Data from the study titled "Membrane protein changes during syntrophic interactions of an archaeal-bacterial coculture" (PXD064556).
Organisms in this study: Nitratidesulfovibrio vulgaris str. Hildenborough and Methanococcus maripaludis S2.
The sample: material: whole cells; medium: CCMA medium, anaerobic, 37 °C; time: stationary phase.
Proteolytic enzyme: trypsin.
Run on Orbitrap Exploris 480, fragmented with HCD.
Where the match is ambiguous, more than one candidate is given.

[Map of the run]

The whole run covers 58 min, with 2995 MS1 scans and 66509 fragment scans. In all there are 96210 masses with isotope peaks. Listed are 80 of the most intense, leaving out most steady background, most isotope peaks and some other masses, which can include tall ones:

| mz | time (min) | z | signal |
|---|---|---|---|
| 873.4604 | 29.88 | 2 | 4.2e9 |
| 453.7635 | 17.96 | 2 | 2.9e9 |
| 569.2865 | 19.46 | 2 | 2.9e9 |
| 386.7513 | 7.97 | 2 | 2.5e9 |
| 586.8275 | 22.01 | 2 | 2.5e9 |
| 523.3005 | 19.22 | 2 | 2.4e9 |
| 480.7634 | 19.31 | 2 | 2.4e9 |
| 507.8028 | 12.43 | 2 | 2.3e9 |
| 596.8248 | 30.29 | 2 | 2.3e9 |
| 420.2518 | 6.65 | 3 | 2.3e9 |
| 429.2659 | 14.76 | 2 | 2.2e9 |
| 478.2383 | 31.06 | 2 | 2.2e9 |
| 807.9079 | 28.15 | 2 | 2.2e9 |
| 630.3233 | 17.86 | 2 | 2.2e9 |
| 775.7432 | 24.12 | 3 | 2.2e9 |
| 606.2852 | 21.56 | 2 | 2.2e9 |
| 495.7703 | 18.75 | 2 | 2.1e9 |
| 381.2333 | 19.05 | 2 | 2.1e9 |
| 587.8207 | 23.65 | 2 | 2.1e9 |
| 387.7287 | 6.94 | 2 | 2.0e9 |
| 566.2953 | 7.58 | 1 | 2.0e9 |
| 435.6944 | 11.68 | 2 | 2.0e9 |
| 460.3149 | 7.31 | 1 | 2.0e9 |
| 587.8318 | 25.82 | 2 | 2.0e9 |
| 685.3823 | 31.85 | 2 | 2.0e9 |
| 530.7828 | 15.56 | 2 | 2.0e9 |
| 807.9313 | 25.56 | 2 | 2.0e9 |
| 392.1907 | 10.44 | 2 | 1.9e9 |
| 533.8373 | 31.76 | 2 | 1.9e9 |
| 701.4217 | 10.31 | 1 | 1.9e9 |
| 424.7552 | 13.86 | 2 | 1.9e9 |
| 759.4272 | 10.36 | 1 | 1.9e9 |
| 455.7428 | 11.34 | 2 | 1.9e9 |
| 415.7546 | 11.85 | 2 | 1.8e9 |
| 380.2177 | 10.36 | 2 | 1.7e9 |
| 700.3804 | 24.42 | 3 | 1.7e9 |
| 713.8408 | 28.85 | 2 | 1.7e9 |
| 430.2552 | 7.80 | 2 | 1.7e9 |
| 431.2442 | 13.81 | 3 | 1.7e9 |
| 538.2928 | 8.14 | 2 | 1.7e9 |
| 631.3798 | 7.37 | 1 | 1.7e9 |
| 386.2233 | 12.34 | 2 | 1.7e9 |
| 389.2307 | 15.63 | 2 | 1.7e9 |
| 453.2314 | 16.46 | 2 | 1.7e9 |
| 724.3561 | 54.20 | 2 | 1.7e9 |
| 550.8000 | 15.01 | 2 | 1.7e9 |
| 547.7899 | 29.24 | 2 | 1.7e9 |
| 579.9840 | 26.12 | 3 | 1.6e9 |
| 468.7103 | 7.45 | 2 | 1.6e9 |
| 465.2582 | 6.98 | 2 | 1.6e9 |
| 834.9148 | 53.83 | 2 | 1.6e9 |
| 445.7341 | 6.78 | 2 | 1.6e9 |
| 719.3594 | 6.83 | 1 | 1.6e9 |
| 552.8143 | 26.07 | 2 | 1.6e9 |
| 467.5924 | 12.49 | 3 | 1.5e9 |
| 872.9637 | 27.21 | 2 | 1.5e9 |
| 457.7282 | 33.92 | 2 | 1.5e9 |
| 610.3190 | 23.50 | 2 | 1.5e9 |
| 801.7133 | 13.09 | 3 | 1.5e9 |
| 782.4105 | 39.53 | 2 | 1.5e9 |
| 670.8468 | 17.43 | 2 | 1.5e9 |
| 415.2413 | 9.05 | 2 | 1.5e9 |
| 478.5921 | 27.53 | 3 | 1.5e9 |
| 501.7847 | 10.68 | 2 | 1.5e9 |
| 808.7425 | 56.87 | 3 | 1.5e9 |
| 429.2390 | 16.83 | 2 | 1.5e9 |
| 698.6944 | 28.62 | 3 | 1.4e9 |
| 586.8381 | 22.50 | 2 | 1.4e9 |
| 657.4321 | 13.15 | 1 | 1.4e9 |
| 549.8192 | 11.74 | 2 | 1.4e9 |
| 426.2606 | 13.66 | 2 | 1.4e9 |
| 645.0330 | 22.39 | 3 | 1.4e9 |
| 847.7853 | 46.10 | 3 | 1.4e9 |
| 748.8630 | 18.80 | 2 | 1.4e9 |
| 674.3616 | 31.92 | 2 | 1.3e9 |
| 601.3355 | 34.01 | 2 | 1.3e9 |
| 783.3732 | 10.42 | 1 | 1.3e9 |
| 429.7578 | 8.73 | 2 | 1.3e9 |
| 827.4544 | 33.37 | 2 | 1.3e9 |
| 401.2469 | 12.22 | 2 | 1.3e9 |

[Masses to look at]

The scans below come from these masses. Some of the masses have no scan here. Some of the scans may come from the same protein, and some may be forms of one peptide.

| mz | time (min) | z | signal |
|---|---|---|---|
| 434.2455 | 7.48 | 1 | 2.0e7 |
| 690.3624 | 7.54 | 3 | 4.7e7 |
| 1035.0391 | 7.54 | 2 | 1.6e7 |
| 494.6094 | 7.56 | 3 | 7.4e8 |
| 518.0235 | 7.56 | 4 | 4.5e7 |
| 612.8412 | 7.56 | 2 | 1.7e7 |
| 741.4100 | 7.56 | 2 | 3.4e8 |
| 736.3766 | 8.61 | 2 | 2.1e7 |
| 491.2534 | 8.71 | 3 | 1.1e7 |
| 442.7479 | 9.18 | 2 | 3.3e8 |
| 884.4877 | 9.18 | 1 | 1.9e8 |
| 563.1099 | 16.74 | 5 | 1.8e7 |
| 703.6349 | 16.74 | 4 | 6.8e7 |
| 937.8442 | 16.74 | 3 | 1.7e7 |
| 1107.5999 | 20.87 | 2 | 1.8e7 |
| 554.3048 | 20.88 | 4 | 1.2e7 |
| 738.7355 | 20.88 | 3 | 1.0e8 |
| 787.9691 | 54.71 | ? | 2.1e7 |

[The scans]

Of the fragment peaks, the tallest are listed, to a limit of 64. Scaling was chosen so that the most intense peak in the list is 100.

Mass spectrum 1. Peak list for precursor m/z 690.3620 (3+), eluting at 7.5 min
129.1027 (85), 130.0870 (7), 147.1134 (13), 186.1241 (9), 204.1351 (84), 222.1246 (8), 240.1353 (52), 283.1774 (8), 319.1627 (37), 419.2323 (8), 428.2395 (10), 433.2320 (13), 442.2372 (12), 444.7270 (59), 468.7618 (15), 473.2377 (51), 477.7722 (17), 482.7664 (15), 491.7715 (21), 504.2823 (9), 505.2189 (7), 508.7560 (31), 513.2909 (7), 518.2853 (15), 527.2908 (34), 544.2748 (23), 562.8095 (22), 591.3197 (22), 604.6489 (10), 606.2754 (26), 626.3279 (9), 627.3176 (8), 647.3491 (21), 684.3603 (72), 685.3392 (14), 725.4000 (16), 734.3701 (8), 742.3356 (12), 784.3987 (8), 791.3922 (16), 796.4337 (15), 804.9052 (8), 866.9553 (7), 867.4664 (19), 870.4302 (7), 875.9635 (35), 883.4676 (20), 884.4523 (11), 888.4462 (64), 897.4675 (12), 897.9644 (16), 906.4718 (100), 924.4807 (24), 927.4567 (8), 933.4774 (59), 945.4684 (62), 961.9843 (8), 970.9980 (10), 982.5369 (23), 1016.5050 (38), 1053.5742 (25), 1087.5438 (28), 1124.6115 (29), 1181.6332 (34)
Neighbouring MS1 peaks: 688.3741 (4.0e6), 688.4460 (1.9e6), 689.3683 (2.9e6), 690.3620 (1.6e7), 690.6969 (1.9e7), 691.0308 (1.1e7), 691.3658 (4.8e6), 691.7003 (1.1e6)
Rank 1: EKPSRGEVVAAGPGKTADDGK
Confidence in the match: very strong
Also possible: none close
From: Co-chaperonin GroES (groES, Q72AL5, Nitratidesulfovibrio vulgaris)
Fragment assignments: 147.1134 y1 | 204.1351 y2 | 319.1627 y3 | 606.2754 y6 | 734.3701 y7 | 791.3922 y8 | 888.4462 y9 | 444.7270 y9^2+ | 945.4684 y10 | 473.2377 y10^2+ | 1016.5050 y11 | 508.7560 y11^2+ | 1087.5438 y12 | 544.2748 y12^2+ | 906.4718 y19^2+ | 604.6489 y19^3+ | 647.3491 y20^3+ | 784.3987 b7 | 883.4676 b8 | 982.5369 b9 | 491.7715 b9^2+ | 1053.5742 b10 | 527.2908 b10^2+ | 1124.6115 b11 | 562.8095 b11^2+ | 1181.6332 b12 | 591.3197 b12^2+ | 875.9635 b18^2+ | 933.4774 b19^2+ | 961.9843 b20^2+ | 129.1027 y1-H2O | 130.0870 y1-NH3 | 186.1241 y2-H2O | 870.4302 y9-H2O | 927.4567 y10-H2O | 897.4675 y19-H2O^2+ | 897.9644 y19-NH3^2+ | 240.1353 b2-H2O | 433.2320 b8-H2O^2+ | 482.7664 b9-H2O^2+ | 518.2853 b10-H2O^2+ | 866.9553 b18-H2O^2+ | 684.3603 precursor-H2O^3+ | 283.1774 internal PGK | 626.3279 internal PSRGEV

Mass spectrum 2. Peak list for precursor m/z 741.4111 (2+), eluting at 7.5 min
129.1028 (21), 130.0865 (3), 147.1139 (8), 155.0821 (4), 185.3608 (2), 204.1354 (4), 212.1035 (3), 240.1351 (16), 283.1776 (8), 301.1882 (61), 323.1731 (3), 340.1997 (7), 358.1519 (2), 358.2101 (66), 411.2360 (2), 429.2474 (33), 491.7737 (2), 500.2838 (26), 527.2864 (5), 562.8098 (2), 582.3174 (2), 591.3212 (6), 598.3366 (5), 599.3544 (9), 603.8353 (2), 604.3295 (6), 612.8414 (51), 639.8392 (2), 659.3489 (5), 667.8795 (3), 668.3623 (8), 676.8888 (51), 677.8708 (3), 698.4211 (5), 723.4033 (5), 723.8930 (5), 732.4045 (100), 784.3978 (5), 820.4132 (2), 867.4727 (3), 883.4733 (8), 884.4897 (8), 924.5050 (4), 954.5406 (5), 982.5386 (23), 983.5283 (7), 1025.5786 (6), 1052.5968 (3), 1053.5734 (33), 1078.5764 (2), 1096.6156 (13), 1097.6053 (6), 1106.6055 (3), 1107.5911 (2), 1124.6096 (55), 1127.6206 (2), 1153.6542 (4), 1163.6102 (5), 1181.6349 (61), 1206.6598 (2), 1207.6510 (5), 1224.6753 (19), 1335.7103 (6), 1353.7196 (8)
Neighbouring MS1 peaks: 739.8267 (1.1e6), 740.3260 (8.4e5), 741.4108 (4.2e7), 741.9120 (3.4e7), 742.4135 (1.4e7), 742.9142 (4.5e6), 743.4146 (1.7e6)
Against scan 1, this peptide measures about 587.26 Da lighter. Recurring here: that scan's b10, b10^2+, b11, b11^2+, b12, b12^2+, y1 and y2. Shifted by that mass, divided by the ion's charge: that scan's b19^2+ to 639.8392 (b13^2+ here), b20^2+ to 668.3623 (b14^2+ here), y9 to 301.1882 (y3 here), y10 to 358.2101 (y4 here), y11 to 429.2474 (y5 here).
Rank 1: EKPSRGEVVAAGPGK
Confidence in the match: very strong
Also possible: none close
From: Co-chaperonin GroES (groES, Q72AL5, Nitratidesulfovibrio vulgaris)
Fragment assignments: 147.1139 y1 | 204.1354 y2 | 301.1882 y3 | 358.2101 y4 | 429.2474 y5 | 500.2838 y6 | 599.3544 y7 | 698.4211 y8 | 884.4897 y10 | 1127.6206 y12 | 1224.6753 y13 | 612.8414 y13^2+ | 676.8888 y14^2+ | 598.3366 b5 | 784.3978 b7 | 883.4733 b8 | 982.5386 b9 | 491.7737 b9^2+ | 1053.5734 b10 | 527.2864 b10^2+ | 1124.6096 b11 | 562.8098 b11^2+ | 1181.6349 b12 | 591.3212 b12^2+ | 639.8392 b13^2+ | 1335.7103 b14 | 668.3623 b14^2+ | 129.1028 y1-H2O | 130.0865 y1-NH3 | 283.1776 y3-H2O | 340.1997 y4-H2O | 1206.6598 y13-H2O | 1207.6510 y13-NH3 | 603.8353 y13-H2O^2+ | 604.3295 y13-NH3^2+ | 667.8795 y14-H2O^2+ | 240.1351 b2-H2O | 1106.6055 b11-H2O | 1107.5911 b11-NH3 | 1163.6102 b12-H2O | 659.3489 b14-H2O^2+ | 954.5406 a9 | 1025.5786 a10 | 1096.6156 a11 | 732.4045 precursor-H2O^2+ | 155.0821 internal GP | 212.1035 internal GPG

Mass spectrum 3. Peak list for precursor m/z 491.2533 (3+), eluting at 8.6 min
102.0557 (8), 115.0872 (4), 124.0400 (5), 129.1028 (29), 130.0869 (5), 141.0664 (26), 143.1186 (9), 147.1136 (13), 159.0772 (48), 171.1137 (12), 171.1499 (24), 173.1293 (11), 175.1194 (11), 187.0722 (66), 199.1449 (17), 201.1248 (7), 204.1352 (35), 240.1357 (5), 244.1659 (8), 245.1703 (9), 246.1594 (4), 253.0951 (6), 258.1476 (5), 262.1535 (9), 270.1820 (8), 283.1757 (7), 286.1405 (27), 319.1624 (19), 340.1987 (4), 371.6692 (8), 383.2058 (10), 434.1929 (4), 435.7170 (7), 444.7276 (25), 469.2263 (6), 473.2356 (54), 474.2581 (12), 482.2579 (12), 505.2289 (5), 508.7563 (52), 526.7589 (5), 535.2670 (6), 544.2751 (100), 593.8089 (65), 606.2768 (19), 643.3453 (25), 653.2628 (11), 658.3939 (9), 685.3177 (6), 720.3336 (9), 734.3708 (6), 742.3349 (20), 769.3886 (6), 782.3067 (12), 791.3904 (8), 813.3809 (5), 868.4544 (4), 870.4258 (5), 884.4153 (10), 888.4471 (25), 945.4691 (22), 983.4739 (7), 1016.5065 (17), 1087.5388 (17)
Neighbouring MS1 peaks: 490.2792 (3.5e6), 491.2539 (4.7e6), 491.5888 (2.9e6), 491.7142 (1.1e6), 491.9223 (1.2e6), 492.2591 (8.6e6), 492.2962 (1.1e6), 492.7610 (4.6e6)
Compared with scan 1, the neutral mass is about 597.33 Da lighter. Recurring here: that scan's y9, y9^2+, y10, y10^2+, y11, y11^2+, y12 and y12^2+. Moved by the same mass: that scan's b7 to 187.0722 (b2 here), b8 to 286.1405 (b3 here).
Rank 1: GEVVAAGPGKTADDGK
Confidence in the match: very strong
Also possible: none close
From: Co-chaperonin GroES (groES, Q72AL5, Nitratidesulfovibrio vulgaris)
Fragment assignments: 147.1136 y1 | 204.1352 y2 | 319.1624 y3 | 434.1929 y4 | 505.2289 y5 | 606.2768 y6 | 734.3708 y7 | 791.3904 y8 | 888.4471 y9 | 444.7276 y9^2+ | 945.4691 y10 | 473.2356 y10^2+ | 1016.5065 y11 | 508.7563 y11^2+ | 1087.5388 y12 | 544.2751 y12^2+ | 593.8089 y13^2+ | 643.3453 y14^2+ | 187.0722 b2 | 286.1405 b3 | 129.1028 y1-H2O | 130.0869 y1-NH3 | 435.7170 y9-H2O^2+ | 535.2670 y12-H2O^2+ | 159.0772 a2 | 258.1476 a3 | 143.1186 internal VA-CO | 171.1137 internal VA | 171.1499 internal VV-CO | 199.1449 internal VV | 270.1820 internal VVA | 283.1757 internal PGK | 340.1987 internal GPGK | 102.0557 imm E

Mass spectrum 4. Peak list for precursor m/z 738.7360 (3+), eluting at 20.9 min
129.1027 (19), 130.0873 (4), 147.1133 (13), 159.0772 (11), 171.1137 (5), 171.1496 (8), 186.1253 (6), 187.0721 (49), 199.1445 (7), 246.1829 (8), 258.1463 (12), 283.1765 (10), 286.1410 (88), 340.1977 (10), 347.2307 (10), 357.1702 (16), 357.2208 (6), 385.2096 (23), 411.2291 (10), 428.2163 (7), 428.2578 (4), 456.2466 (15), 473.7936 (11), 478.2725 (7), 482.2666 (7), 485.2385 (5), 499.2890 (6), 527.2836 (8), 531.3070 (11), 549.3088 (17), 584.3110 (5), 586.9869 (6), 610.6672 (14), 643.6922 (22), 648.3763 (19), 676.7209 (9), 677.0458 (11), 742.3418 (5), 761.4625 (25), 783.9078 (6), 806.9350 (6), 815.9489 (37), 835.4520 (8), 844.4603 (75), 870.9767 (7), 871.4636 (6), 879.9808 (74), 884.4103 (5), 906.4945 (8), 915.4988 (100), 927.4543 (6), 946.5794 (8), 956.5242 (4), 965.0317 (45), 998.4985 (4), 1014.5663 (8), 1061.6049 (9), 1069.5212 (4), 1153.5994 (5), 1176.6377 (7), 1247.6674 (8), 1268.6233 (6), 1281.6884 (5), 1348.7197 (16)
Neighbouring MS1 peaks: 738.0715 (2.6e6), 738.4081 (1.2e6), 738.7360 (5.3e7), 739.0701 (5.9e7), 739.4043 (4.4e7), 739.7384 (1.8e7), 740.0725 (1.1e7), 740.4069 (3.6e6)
Compared with scan 3, this peptide measures about 742.45 Da heavier. Shared peaks include scan 3's b2, b3 and y1. Moved by the same mass: that scan's y2 to 946.5794 (y9 here), y3 to 1061.6049 (y10 here), y4 to 1176.6377 (y11 here), y5 to 1247.6674 (y12 here), y6 to 1348.7197 (y13 here).
Rank 1: GEVVAAGPGKTADDGKLVAMTVK
Confidence in the match: very strong
Also possible: none close
From: Co-chaperonin GroES (groES, Q72AL5, Nitratidesulfovibrio vulgaris)
Fragment assignments: 147.1133 y1 | 246.1829 y2 | 347.2307 y3 | 478.2725 y4 | 549.3088 y5 | 648.3763 y6 | 761.4625 y7 | 946.5794 y9 | 473.7936 y9^2+ | 1061.6049 y10 | 531.3070 y10^2+ | 1176.6377 y11 | 1247.6674 y12 | 1348.7197 y13 | 815.9489 y16^2+ | 844.4603 y17^2+ | 879.9808 y18^2+ | 915.4988 y19^2+ | 965.0317 y20^2+ | 643.6922 y20^3+ | 1014.5663 y21^2+ | 187.0721 b2 | 286.1410 b3 | 385.2096 b4 | 456.2466 b5 | 527.2836 b6 | 584.3110 b7 | 1153.5994 b13 | 1268.6233 b14 | 783.9078 b17^2+ | 129.1027 y1-H2O | 130.0873 y1-NH3 | 835.4520 y17-H2O^2+ | 870.9767 y18-H2O^2+ | 871.4636 y18-NH3^2+ | 906.4945 y19-H2O^2+ | 956.5242 y20-NH3^2+ | 159.0772 a2 | 258.1463 a3 | 499.2890 a6 | 171.1137 internal VA | 171.1496 internal VV-CO | 186.1253 internal GK | 199.1445 internal VV | 283.1765 internal PGK | 340.1977 internal GPGK

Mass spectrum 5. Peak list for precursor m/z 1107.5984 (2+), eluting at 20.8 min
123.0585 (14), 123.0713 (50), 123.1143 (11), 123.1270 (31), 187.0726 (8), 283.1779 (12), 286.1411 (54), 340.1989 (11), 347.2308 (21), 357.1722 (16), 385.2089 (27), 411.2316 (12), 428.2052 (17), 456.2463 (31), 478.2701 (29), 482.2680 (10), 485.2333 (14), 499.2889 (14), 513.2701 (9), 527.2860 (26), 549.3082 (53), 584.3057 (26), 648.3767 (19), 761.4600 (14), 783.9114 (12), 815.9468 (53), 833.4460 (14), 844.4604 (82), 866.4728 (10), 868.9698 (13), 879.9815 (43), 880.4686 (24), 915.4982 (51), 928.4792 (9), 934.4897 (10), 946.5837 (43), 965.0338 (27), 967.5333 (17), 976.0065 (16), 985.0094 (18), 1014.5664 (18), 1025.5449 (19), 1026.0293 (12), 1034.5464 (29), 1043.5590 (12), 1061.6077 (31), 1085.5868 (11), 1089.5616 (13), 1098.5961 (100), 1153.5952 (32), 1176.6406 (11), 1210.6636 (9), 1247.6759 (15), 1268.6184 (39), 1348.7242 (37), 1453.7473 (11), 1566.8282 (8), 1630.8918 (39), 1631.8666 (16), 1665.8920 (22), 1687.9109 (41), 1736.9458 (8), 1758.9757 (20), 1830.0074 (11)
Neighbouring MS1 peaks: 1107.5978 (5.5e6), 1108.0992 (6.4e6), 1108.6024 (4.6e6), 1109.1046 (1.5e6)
Same neutral mass as scan 4, in a different charge state and at about the same time. The peaks in common include scan 4's y12, y13, y16^2+, y17^2+, y18^2+, y19^2+, y20^2+ and y21^2+.
Rank 1: GEVVAAGPGKTADDGKLVAMTVK
Confidence in the match: very strong
Also possible: none close
From: Co-chaperonin GroES (groES, Q72AL5, Nitratidesulfovibrio vulgaris)
Fragment assignments: 347.2308 y3 | 478.2701 y4 | 549.3082 y5 | 648.3767 y6 | 761.4600 y7 | 946.5837 y9 | 1061.6077 y10 | 1176.6406 y11 | 1247.6759 y12 | 1348.7242 y13 | 1630.8918 y16 | 815.9468 y16^2+ | 1687.9109 y17 | 844.4604 y17^2+ | 1758.9757 y18 | 879.9815 y18^2+ | 1830.0074 y19 | 915.4982 y19^2+ | 965.0338 y20^2+ | 1014.5664 y21^2+ | 187.0726 b2 | 286.1411 b3 | 385.2089 b4 | 456.2463 b5 | 527.2860 b6 | 584.3057 b7 | 866.4728 b10 | 967.5333 b11 | 1153.5952 b13 | 1268.6184 b14 | 1453.7473 b16 | 1566.8282 b17 | 783.9114 b17^2+ | 1665.8920 b18 | 833.4460 b18^2+ | 1736.9458 b19 | 868.9698 b19^2+ | 934.4897 b20^2+ | 985.0094 b21^2+ | 1034.5464 b22^2+ | 976.0065 b21-H2O^2+ | 1025.5449 b22-H2O^2+ | 1026.0293 b22-NH3^2+ | 499.2889 a6 | 1098.5961 precursor-H2O^2+ | 283.1779 internal PGK | 340.1989 internal GPGK

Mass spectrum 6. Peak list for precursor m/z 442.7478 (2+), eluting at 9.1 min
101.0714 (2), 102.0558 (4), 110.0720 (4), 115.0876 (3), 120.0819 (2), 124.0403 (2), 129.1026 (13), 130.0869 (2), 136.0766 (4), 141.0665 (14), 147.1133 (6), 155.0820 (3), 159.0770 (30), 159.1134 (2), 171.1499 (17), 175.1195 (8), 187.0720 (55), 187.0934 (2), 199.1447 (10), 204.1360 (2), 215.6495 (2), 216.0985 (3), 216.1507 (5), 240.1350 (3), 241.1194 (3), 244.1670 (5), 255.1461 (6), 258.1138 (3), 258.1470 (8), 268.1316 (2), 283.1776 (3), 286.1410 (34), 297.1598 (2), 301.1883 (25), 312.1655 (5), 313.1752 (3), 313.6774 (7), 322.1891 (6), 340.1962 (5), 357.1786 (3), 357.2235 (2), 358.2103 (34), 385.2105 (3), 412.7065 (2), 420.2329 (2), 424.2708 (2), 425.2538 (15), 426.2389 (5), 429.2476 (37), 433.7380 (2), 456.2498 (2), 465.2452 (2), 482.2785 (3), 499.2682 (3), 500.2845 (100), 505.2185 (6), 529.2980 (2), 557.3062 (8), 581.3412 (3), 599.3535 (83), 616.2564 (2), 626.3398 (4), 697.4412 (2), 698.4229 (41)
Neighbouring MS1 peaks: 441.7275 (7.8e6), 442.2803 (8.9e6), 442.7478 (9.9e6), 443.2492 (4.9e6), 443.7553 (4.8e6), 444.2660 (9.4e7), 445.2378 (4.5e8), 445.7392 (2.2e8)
Against scan 3, the neutral mass is about 587.26 Da lighter. The peaks in common include that scan's b2, b3, y1 and y2. Shifted by that mass: scan 3's y9 to 301.1883 (y3 here), y10 to 358.2103 (y4 here), y11 to 429.2476 (y5 here), y12 to 500.2845 (y6 here).
Rank 1: GEVVAAGPGK
Confidence in the match: very strong
Also possible: none close
From: Co-chaperonin GroES (groES, Q72AL5, Nitratidesulfovibrio vulgaris)
Fragment assignments: 147.1133 y1 | 204.1360 y2 | 301.1883 y3 | 358.2103 y4 | 429.2476 y5 | 500.2845 y6 | 599.3535 y7 | 698.4229 y8 | 187.0720 b2 | 286.1410 b3 | 385.2105 b4 | 456.2498 b5 | 129.1026 y1-H2O | 130.0869 y1-NH3 | 283.1776 y3-H2O | 268.1316 b3-H2O | 159.0770 a2 | 258.1470 a3 | 433.7380 precursor-H2O^2+ | 155.0820 internal GP | 171.1499 internal VV-CO | 199.1447 internal VV | 297.1598 internal AAGP | 102.0558 imm E

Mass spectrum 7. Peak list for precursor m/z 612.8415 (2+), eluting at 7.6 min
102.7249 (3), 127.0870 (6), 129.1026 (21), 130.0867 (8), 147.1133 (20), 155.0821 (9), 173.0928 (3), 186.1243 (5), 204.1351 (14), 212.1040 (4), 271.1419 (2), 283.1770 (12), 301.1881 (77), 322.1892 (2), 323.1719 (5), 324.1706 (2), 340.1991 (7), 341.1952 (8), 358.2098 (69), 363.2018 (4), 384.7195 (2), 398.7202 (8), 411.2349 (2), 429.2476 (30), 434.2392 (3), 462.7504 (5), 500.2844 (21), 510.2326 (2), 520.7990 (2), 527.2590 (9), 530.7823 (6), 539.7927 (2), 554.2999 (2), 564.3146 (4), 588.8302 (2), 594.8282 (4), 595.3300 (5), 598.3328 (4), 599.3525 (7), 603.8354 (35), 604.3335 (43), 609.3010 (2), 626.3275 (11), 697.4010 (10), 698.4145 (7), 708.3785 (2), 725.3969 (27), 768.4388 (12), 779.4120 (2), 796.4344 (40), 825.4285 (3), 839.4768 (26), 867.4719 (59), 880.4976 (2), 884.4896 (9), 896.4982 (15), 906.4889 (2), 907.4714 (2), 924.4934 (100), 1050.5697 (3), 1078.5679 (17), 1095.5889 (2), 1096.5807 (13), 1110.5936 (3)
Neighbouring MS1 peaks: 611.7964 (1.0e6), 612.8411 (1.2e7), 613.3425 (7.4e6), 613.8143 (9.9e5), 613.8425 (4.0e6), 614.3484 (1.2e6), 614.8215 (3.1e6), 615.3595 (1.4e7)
Against scan 2, the neutral mass is about 257.14 Da lighter. Recurring here: that scan's y1, y2, y3, y4, y5, y6, y7 and y10. Shifted by that mass, divided by the ion's charge: that scan's b5 to 341.1952 (b3 here), b7 to 527.2590 (b5 here), b8 to 626.3275 (b6 here), b9 to 725.3969 (b7 here), b9^2+ to 363.2018 (b7^2+ here).
Rank 1: PSRGEVVAAGPGK
Confidence in the match: very strong
Also possible: none close
From: Co-chaperonin GroES (groES, Q72AL5, Nitratidesulfovibrio vulgaris)
Fragment assignments: 147.1133 y1 | 204.1351 y2 | 301.1881 y3 | 358.2098 y4 | 429.2476 y5 | 500.2844 y6 | 599.3525 y7 | 884.4896 y10 | 520.7990 y11^2+ | 564.3146 y12^2+ | 341.1952 b3 | 527.2590 b5 | 626.3275 b6 | 725.3969 b7 | 363.2018 b7^2+ | 796.4344 b8 | 398.7202 b8^2+ | 867.4719 b9 | 434.2392 b9^2+ | 924.4934 b10 | 462.7504 b10^2+ | 1078.5679 b12 | 539.7927 b12^2+ | 129.1026 y1-H2O | 130.0867 y1-NH3 | 186.1243 y2-H2O | 283.1770 y3-H2O | 340.1991 y4-H2O | 1110.5936 y12-NH3 | 324.1706 b3-NH3 | 510.2326 b5-NH3 | 609.3010 b6-NH3 | 779.4120 b8-NH3 | 906.4889 b10-H2O | 907.4714 b10-NH3 | 530.7823 b12-H2O^2+ | 598.3328 a6 | 697.4010 a7 | 768.4388 a8 | 839.4768 a9 | 896.4982 a10 | 1050.5697 a12 | 603.8354 precursor-H2O^2+ | 604.3335 precursor-NH3^2+ | 127.0870 internal GP-CO | 155.0821 internal GP | 212.1040 internal GPG

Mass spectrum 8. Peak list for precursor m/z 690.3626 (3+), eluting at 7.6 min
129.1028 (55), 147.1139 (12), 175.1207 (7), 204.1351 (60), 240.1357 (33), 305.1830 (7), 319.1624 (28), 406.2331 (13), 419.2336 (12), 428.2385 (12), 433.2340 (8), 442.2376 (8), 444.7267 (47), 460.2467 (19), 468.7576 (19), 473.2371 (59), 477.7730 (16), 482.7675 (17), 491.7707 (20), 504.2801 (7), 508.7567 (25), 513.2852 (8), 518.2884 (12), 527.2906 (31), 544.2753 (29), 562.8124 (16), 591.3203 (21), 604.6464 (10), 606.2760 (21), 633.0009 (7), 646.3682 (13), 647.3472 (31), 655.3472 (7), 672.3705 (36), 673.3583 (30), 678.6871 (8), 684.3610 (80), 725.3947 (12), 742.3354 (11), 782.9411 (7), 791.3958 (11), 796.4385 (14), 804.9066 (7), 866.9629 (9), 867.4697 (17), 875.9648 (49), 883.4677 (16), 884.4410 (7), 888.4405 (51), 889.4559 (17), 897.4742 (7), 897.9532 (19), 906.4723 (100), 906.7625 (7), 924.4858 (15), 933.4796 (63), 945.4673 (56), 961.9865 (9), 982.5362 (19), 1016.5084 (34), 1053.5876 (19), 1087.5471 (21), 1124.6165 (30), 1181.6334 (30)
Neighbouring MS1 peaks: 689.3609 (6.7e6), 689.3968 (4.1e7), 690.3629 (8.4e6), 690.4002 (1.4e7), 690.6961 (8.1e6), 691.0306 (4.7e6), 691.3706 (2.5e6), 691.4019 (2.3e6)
The same precursor as scan 1 and at about the same time. The peaks in common include scan 1's y10^2+, y11, y11^2+, y12, y12^2+, y19^2+, y19^3+ and y20^3+.
Rank 1: EKPSRGEVVAAGPGKTADDGK
Confidence in the match: very strong
Also possible: none close
From: Co-chaperonin GroES (groES, Q72AL5, Nitratidesulfovibrio vulgaris)
Fragment assignments: 147.1139 y1 | 204.1351 y2 | 319.1624 y3 | 606.2760 y6 | 791.3958 y8 | 888.4405 y9 | 444.7267 y9^2+ | 945.4673 y10 | 473.2371 y10^2+ | 1016.5084 y11 | 508.7567 y11^2+ | 1087.5471 y12 | 544.2753 y12^2+ | 906.4723 y19^2+ | 604.6464 y19^3+ | 647.3472 y20^3+ | 442.2376 b4 | 655.3472 b6 | 883.4677 b8 | 982.5362 b9 | 491.7707 b9^2+ | 527.2906 b10^2+ | 1124.6165 b11 | 562.8124 b11^2+ | 1181.6334 b12 | 591.3203 b12^2+ | 875.9648 b18^2+ | 933.4796 b19^2+ | 961.9865 b20^2+ | 129.1028 y1-H2O | 897.4742 y19-H2O^2+ | 897.9532 y19-NH3^2+ | 240.1357 b2-H2O | 433.2340 b8-H2O^2+ | 482.7675 b9-H2O^2+ | 518.2884 b10-H2O^2+ | 866.9629 b18-H2O^2+ | 684.3610 precursor-H2O^3+ | 867.4697 b18-H2O^2+ iso1

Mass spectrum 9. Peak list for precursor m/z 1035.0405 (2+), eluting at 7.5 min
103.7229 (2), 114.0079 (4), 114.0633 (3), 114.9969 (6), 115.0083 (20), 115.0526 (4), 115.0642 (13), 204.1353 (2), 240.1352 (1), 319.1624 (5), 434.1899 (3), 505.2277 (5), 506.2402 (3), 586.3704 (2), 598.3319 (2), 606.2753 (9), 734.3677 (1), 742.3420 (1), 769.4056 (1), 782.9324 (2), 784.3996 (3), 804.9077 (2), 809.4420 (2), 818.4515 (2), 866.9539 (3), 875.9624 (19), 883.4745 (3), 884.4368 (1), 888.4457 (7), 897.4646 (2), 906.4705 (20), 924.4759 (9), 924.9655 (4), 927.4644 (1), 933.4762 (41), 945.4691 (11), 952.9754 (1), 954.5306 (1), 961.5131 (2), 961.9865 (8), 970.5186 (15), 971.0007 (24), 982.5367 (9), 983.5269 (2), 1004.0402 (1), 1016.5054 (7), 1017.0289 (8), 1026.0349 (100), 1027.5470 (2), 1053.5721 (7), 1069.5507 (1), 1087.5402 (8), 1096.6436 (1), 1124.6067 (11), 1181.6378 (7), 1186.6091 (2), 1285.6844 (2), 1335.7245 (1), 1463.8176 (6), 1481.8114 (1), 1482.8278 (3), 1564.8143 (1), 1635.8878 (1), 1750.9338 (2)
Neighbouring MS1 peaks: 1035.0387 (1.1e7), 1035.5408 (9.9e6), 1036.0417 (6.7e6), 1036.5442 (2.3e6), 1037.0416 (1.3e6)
The same neutral mass as scan 8, in a different charge state and at about the same time. Recurring here: that scan's y2, y3, y6, y9, y10, y11, y12 and y19^2+.
Rank 1: EKPSRGEVVAAGPGKTADDGK
Confidence in the match: very strong
Also possible: none close
From: Co-chaperonin GroES (groES, Q72AL5, Nitratidesulfovibrio vulgaris)
Fragment assignments: 204.1353 y2 | 319.1624 y3 | 434.1899 y4 | 505.2277 y5 | 606.2753 y6 | 734.3677 y7 | 888.4457 y9 | 945.4691 y10 | 1016.5054 y11 | 1087.5402 y12 | 1186.6091 y13 | 1285.6844 y14 | 906.4705 y19^2+ | 970.5186 y20^2+ | 598.3319 b5 | 784.3996 b7 | 883.4745 b8 | 982.5367 b9 | 1053.5721 b10 | 1124.6067 b11 | 1181.6378 b12 | 782.9324 b16^2+ | 1635.8878 b17 | 818.4515 b17^2+ | 875.9624 b18^2+ | 933.4762 b19^2+ | 961.9865 b20^2+ | 927.4644 y10-H2O | 897.4646 y19-H2O^2+ | 961.5131 y20-H2O^2+ | 240.1352 b2-H2O | 809.4420 b17-H2O^2+ | 866.9539 b18-H2O^2+ | 924.4759 b19-H2O^2+ | 924.9655 b19-NH3^2+ | 952.9754 b20-H2O^2+ | 1026.0349 precursor-H2O^2+

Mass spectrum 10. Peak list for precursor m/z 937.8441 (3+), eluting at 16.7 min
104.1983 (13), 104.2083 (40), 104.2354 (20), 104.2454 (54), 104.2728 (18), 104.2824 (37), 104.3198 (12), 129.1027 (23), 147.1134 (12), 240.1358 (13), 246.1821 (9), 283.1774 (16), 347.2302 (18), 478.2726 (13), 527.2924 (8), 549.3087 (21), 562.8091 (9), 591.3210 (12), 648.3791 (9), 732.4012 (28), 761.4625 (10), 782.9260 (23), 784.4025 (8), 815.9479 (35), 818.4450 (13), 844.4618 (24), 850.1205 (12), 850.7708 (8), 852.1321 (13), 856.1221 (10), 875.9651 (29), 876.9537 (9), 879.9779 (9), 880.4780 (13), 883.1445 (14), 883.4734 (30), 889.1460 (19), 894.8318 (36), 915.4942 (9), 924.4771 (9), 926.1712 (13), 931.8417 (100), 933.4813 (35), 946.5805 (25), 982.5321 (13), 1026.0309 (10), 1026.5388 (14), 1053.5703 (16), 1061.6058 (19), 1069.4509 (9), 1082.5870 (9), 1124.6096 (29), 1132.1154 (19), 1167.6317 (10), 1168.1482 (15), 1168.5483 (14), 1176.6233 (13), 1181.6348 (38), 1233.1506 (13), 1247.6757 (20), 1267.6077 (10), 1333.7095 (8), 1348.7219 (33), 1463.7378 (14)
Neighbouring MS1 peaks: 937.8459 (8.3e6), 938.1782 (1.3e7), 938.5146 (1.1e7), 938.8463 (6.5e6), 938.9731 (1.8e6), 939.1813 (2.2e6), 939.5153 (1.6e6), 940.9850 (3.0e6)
Compared with scan 4, this peptide measures about 597.32 Da heavier. The peaks in common include scan 4's y10, y11, y12, y13, y16^2+, y17^2+, y18^2+ and y19^2+. Shifted by that mass: scan 4's b2 to 784.4025 (b7 here), b3 to 883.4734 (b8 here), b4 to 982.5321 (b9 here), b5 to 1053.5703 (b10 here), b6 to 1124.6096 (b11 here).
Rank 1: EKPSRGEVVAAGPGKTADDGKLVAMTVK
Confidence in the match: very strong
Also possible: none close
From: Co-chaperonin GroES (groES, Q72AL5, Nitratidesulfovibrio vulgaris)
Fragment assignments: 147.1134 y1 | 246.1821 y2 | 347.2302 y3 | 478.2726 y4 | 549.3087 y5 | 648.3791 y6 | 761.4625 y7 | 946.5805 y9 | 1061.6058 y10 | 1176.6233 y11 | 1247.6757 y12 | 1348.7219 y13 | 815.9479 y16^2+ | 844.4618 y17^2+ | 879.9779 y18^2+ | 915.4942 y19^2+ | 852.1321 y26^3+ | 894.8318 y27^3+ | 784.4025 b7 | 883.4734 b8 | 982.5321 b9 | 1053.5703 b10 | 527.2924 b10^2+ | 1124.6096 b11 | 562.8091 b11^2+ | 1181.6348 b12 | 591.3210 b12^2+ | 732.4012 b15^2+ | 782.9260 b16^2+ | 818.4450 b17^2+ | 875.9651 b18^2+ | 933.4813 b19^2+ | 1026.0309 b21^2+ | 1082.5870 b22^2+ | 1132.1154 b23^2+ | 1167.6317 b24^2+ | 1233.1506 b25^2+ | 129.1027 y1-H2O | 240.1358 b2-H2O | 924.4771 b19-H2O^2+ | 931.8417 precursor-H2O^3+ | 283.1774 internal PGK | 880.4780 y18^2+ iso1 | 1026.5388 b21^2+ iso1

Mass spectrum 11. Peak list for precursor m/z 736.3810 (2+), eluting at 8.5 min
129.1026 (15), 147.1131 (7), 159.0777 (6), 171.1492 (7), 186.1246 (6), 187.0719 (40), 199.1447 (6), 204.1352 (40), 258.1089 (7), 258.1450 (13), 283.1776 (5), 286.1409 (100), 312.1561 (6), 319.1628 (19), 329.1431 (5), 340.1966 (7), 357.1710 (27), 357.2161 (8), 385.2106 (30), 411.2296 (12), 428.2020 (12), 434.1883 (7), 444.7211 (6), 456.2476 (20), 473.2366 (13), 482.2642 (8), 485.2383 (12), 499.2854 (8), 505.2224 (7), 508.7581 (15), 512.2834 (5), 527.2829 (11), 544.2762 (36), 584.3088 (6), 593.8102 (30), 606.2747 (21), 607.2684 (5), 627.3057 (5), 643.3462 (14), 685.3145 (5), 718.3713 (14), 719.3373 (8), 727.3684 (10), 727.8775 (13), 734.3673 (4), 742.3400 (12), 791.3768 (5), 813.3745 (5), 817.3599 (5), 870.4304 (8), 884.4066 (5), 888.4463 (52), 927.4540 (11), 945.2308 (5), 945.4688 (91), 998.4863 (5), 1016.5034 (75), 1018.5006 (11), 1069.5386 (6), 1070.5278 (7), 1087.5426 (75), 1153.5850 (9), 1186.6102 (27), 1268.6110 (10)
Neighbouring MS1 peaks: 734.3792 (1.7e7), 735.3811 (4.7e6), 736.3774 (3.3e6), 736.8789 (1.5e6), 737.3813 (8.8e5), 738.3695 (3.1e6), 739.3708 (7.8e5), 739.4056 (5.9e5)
Same neutral mass as scan 3, in a different charge state and at about the same time. The peaks in common include scan 3's y10, y10^2+, y11, y11^2+, y12, y12^2+, y13^2+ and y14^2+.
Rank 1: GEVVAAGPGKTADDGK
Confidence in the match: very strong
Also possible: none close
From: Co-chaperonin GroES (groES, Q72AL5, Nitratidesulfovibrio vulgaris)
Fragment assignments: 147.1131 y1 | 204.1352 y2 | 319.1628 y3 | 434.1883 y4 | 505.2224 y5 | 606.2747 y6 | 734.3673 y7 | 888.4463 y9 | 444.7211 y9^2+ | 945.4688 y10 | 473.2366 y10^2+ | 1016.5034 y11 | 508.7581 y11^2+ | 1087.5426 y12 | 544.2762 y12^2+ | 1186.6102 y13 | 593.8102 y13^2+ | 643.3462 y14^2+ | 187.0719 b2 | 286.1409 b3 | 385.2106 b4 | 456.2476 b5 | 527.2829 b6 | 584.3088 b7 | 1153.5850 b13 | 1268.6110 b14 | 129.1026 y1-H2O | 186.1246 y2-H2O | 870.4304 y9-H2O | 927.4540 y10-H2O | 998.4863 y11-H2O | 1069.5386 y12-H2O | 1070.5278 y12-NH3 | 159.0777 a2 | 258.1450 a3 | 357.2161 a4 | 499.2854 a6 | 727.3684 precursor-H2O^2+ | 171.1492 internal VV-CO | 199.1447 internal VV | 283.1776 internal PGK | 340.1966 internal GPGK

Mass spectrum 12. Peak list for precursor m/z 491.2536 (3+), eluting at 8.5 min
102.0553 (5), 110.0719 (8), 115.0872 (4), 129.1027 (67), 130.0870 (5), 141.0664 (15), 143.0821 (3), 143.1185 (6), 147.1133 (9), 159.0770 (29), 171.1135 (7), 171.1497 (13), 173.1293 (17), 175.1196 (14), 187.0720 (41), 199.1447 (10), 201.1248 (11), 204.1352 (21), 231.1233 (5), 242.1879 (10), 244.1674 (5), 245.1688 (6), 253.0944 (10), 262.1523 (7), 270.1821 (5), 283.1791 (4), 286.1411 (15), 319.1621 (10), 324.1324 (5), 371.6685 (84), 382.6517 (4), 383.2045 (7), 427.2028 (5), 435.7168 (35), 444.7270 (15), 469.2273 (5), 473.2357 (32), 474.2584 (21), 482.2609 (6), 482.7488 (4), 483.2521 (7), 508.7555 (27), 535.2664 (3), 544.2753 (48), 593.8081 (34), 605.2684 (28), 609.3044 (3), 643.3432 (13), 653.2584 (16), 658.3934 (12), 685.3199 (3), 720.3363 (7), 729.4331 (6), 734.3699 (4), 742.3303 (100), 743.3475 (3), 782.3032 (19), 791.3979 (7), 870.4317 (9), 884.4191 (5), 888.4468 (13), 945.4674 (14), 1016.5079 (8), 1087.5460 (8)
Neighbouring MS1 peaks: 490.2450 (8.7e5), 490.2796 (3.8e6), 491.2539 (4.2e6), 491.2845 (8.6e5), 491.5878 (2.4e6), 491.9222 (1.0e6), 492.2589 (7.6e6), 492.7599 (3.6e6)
The same precursor as scan 3 and at about the same time. Recurring here: scan 3's y10, y10^2+, y11, y11^2+, y12, y12^2+, y13^2+ and y14^2+.
Rank 1: GEVVAAGPGKTADDGK
Confidence in the match: very strong
Also possible: none close
From: Co-chaperonin GroES (groES, Q72AL5, Nitratidesulfovibrio vulgaris)
Fragment assignments: 147.1133 y1 | 204.1352 y2 | 319.1621 y3 | 734.3699 y7 | 791.3979 y8 | 888.4468 y9 | 444.7270 y9^2+ | 945.4674 y10 | 473.2357 y10^2+ | 1016.5079 y11 | 508.7555 y11^2+ | 1087.5460 y12 | 544.2753 y12^2+ | 593.8081 y13^2+ | 643.3432 y14^2+ | 187.0720 b2 | 286.1411 b3 | 129.1027 y1-H2O | 130.0870 y1-NH3 | 870.4317 y9-H2O | 435.7168 y9-H2O^2+ | 535.2664 y12-H2O^2+ | 159.0770 a2 | 115.0872 internal AA-CO | 143.0821 internal AA | 143.1185 internal VA-CO | 171.1135 internal VA | 171.1497 internal VV-CO | 199.1447 internal VV | 270.1821 internal VVA | 283.1791 internal PGK | 102.0553 imm E

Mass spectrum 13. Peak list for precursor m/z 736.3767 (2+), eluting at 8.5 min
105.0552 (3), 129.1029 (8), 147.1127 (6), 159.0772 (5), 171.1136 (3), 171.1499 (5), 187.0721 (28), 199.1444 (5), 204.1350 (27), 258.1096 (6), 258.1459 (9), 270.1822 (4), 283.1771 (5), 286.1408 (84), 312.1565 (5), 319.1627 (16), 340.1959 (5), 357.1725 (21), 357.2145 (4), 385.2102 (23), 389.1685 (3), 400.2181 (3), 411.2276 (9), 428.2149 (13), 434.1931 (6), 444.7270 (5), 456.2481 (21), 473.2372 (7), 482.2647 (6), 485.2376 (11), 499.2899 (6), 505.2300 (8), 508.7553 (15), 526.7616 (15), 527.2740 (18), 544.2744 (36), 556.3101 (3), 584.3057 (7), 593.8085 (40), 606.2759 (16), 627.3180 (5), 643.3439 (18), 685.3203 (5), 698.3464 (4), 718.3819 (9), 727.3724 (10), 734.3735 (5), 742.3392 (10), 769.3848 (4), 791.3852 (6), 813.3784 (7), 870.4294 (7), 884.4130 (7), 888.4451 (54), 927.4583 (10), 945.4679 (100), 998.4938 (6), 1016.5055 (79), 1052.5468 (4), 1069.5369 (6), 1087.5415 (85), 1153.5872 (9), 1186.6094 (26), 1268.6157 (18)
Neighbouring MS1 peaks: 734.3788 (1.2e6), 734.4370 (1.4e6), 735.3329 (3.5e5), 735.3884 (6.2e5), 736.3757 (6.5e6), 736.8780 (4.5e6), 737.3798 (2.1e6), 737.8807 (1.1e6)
Same neutral mass as scan 12, in a different charge state and at about the same time. The peaks in common include scan 12's y10, y10^2+, y11, y11^2+, y12, y12^2+, y13^2+ and y14^2+.
Rank 1: GEVVAAGPGKTADDGK
Confidence in the match: very strong
Also possible: none close
From: Co-chaperonin GroES (groES, Q72AL5, Nitratidesulfovibrio vulgaris)
Fragment assignments: 147.1127 y1 | 204.1350 y2 | 319.1627 y3 | 434.1931 y4 | 505.2300 y5 | 606.2759 y6 | 734.3735 y7 | 791.3852 y8 | 888.4451 y9 | 444.7270 y9^2+ | 945.4679 y10 | 473.2372 y10^2+ | 1016.5055 y11 | 508.7553 y11^2+ | 1087.5415 y12 | 544.2744 y12^2+ | 1186.6094 y13 | 593.8085 y13^2+ | 643.3439 y14^2+ | 187.0721 b2 | 286.1408 b3 | 385.2102 b4 | 456.2481 b5 | 584.3057 b7 | 1153.5872 b13 | 1268.6157 b14 | 129.1029 y1-H2O | 870.4294 y9-H2O | 927.4583 y10-H2O | 998.4938 y11-H2O | 1069.5369 y12-H2O | 159.0772 a2 | 258.1459 a3 | 357.2145 a4 | 556.3101 a7 | 727.3724 precursor-H2O^2+ | 171.1136 internal VA | 171.1499 internal VV-CO | 199.1444 internal VV | 270.1822 internal VVA | 283.1771 internal PGK

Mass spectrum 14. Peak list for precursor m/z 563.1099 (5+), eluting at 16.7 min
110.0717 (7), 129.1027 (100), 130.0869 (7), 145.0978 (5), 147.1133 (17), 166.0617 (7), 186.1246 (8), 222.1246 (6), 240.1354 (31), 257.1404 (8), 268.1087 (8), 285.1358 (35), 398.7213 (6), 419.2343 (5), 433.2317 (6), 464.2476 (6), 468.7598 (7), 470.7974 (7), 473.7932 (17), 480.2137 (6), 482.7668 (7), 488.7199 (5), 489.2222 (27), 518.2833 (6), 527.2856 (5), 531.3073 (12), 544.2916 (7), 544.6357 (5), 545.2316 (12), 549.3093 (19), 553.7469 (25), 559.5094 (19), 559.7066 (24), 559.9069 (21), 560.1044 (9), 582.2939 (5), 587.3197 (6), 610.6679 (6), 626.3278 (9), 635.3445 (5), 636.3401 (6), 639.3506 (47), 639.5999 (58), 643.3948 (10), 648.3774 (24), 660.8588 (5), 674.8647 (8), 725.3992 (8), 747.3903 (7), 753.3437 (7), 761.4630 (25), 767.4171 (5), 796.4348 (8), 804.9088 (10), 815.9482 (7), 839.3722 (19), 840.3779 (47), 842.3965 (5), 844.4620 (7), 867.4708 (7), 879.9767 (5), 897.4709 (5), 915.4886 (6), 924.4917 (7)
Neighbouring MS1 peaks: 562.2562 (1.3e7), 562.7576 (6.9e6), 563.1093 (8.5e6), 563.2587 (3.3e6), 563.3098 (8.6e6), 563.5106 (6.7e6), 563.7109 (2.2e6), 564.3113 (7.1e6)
Same neutral mass as scan 10, at another charge and at about the same time. Recurring here: that scan's y1, y5, y6, y7, y16^2+, y17^2+, y18^2+ and y19^2+.
Rank 1: EKPSRGEVVAAGPGKTADDGKLVAMTVK
Confidence in the match: strong
Also possible: none close
From: Co-chaperonin GroES (groES, Q72AL5, Nitratidesulfovibrio vulgaris)
Fragment assignments: 147.1133 y1 | 549.3093 y5 | 648.3774 y6 | 761.4630 y7 | 473.7932 y9^2+ | 531.3073 y10^2+ | 674.8647 y13^2+ | 767.4171 y15^2+ | 815.9482 y16^2+ | 844.4620 y17^2+ | 879.9767 y18^2+ | 915.4886 y19^2+ | 610.6679 y19^3+ | 527.2856 b10^2+ | 129.1027 y1-H2O | 130.0869 y1-NH3 | 240.1354 b2-H2O | 433.2317 b8-H2O^2+ | 482.7668 b9-H2O^2+ | 518.2833 b10-H2O^2+ | 559.5094 precursor-H2O^5+ | 559.7066 precursor-NH3^5+ | 626.3278 internal PSRGEV | 559.9069 precursor-NH3^5+ iso1 | 560.1044 precursor-NH3^5+ iso2

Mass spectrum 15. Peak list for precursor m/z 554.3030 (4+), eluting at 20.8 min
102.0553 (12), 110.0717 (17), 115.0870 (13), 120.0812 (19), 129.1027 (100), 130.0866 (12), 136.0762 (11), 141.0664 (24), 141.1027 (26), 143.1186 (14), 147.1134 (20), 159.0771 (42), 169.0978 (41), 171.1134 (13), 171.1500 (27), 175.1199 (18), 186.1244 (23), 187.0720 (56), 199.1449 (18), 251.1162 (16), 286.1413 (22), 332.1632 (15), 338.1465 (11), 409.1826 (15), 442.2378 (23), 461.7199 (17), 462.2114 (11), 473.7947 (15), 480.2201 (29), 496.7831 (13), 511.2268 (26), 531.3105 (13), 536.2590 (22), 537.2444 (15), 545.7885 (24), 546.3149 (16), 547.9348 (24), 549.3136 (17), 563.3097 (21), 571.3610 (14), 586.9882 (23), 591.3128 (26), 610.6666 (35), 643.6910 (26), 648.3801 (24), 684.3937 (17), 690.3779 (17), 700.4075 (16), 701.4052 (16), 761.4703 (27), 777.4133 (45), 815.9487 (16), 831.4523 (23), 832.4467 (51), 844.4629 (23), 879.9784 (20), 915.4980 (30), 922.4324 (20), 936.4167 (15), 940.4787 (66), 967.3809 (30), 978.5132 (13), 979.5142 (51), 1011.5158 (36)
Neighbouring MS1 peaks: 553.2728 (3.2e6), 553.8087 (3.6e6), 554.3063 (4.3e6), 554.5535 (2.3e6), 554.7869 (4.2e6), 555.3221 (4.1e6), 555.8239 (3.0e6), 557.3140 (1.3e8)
Same neutral mass as scan 5, in a different charge state and at about the same time. Recurring here: scan 5's b3, y5, y6, y7, y16^2+, y17^2+, y18^2+ and y19^2+.
Rank 1: GEVVAAGPGKTADDGKLVAMTVK
Confidence in the match: very strong
Also possible: none close
From: Co-chaperonin GroES (groES, Q72AL5, Nitratidesulfovibrio vulgaris)
Fragment assignments: 147.1134 y1 | 549.3136 y5 | 648.3801 y6 | 761.4703 y7 | 473.7947 y9^2+ | 531.3105 y10^2+ | 815.9487 y16^2+ | 844.4629 y17^2+ | 563.3097 y17^3+ | 879.9784 y18^2+ | 586.9882 y18^3+ | 915.4980 y19^2+ | 610.6666 y19^3+ | 643.6910 y20^3+ | 187.0720 b2 | 286.1413 b3 | 129.1027 y1-H2O | 130.0866 y1-NH3 | 159.0771 a2 | 332.1632 internal MTV | 102.0553 imm E
Probable co-eluting peptide: KFMEIVPSR [z=2] - 175.1199 y1 | 536.2590 b4 | 571.3610 y5 | 700.4075 y6 | 978.5132 y8

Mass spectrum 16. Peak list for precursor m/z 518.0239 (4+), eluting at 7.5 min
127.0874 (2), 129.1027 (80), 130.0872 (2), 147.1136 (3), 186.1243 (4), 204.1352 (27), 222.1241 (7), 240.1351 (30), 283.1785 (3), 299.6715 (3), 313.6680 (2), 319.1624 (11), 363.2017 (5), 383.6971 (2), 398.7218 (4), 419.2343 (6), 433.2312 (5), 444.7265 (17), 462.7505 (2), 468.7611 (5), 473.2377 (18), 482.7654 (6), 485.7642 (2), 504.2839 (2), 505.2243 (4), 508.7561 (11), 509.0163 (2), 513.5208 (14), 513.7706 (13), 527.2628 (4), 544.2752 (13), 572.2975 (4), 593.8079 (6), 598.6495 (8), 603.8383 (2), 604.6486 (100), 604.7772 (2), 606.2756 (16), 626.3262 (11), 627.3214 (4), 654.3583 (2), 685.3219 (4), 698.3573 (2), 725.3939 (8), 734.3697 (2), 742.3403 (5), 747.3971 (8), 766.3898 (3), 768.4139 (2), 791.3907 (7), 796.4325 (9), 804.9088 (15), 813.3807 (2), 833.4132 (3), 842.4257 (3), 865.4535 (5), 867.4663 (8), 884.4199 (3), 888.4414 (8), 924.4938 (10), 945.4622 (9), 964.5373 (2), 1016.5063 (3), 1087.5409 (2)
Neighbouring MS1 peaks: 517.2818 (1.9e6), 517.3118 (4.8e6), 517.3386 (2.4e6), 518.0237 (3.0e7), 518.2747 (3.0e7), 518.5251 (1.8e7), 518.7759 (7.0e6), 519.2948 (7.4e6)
The same neutral mass as scan 9, at another charge and at about the same time. Recurring here: scan 9's y3, y5, y6, y7, y9, y10, y11 and y12.
Rank 1: EKPSRGEVVAAGPGKTADDGK
Confidence in the match: very strong
Also possible: none close
From: Co-chaperonin GroES (groES, Q72AL5, Nitratidesulfovibrio vulgaris)
Fragment assignments: 147.1136 y1 | 204.1352 y2 | 319.1624 y3 | 505.2243 y5 | 606.2756 y6 | 734.3697 y7 | 791.3907 y8 | 888.4414 y9 | 444.7265 y9^2+ | 945.4622 y10 | 473.2377 y10^2+ | 1016.5063 y11 | 508.7561 y11^2+ | 1087.5409 y12 | 544.2752 y12^2+ | 593.8079 y13^2+ | 572.2975 y18^3+ | 604.6486 y19^3+ | 485.7642 y20^4+ | 299.6715 b5^2+ | 129.1027 y1-H2O | 130.0872 y1-NH3 | 186.1243 y2-H2O | 240.1351 b2-H2O | 766.3898 b7-H2O | 383.6971 b7-H2O^2+ | 865.4535 b8-H2O | 433.2312 b8-H2O^2+ | 482.7654 b9-H2O^2+ | 513.5208 precursor-H2O^4+ | 513.7706 precursor-NH3^4+ | 283.1785 internal PGK | 527.2628 internal PSRGE | 626.3262 internal PSRGEV

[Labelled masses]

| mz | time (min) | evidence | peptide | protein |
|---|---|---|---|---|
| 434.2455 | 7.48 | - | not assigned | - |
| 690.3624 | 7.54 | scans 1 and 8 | EKPSRGEVVAAGPGKTADDGK | groES |
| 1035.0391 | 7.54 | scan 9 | EKPSRGEVVAAGPGKTADDGK | groES |
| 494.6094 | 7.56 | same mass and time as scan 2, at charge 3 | EKPSRGEVVAAGPGK | groES |
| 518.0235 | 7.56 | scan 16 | EKPSRGEVVAAGPGKTADDGK | groES |
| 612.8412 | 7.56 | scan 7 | PSRGEVVAAGPGK | groES |
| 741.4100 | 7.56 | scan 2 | EKPSRGEVVAAGPGK | groES |
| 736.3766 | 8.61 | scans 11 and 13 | GEVVAAGPGKTADDGK | groES |
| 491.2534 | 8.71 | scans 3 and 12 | GEVVAAGPGKTADDGK | groES |
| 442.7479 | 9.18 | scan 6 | GEVVAAGPGK | groES |
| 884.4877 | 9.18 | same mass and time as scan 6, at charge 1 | GEVVAAGPGK | groES |
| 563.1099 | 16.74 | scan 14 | EKPSRGEVVAAGPGKTADDGKLVAMTVK | groES |
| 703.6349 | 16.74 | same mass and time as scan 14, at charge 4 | EKPSRGEVVAAGPGKTADDGKLVAMTVK | groES |
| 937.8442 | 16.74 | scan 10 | EKPSRGEVVAAGPGKTADDGKLVAMTVK | groES |
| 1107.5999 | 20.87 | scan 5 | GEVVAAGPGKTADDGKLVAMTVK | groES |
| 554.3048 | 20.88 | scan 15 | GEVVAAGPGKTADDGKLVAMTVK | groES |
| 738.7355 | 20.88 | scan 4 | GEVVAAGPGKTADDGKLVAMTVK | groES |
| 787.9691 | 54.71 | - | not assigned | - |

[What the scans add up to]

- Scans 1, 2, 3, 4, 5, 6, 7, 8, 9, 10, 11, 12, 13, 14, 15 and 16: 7 peptides of Co-chaperonin GroES (groES, Q72AL5, Nitratidesulfovibrio vulgaris). These scans cover residues 33-60 of its 95 residues.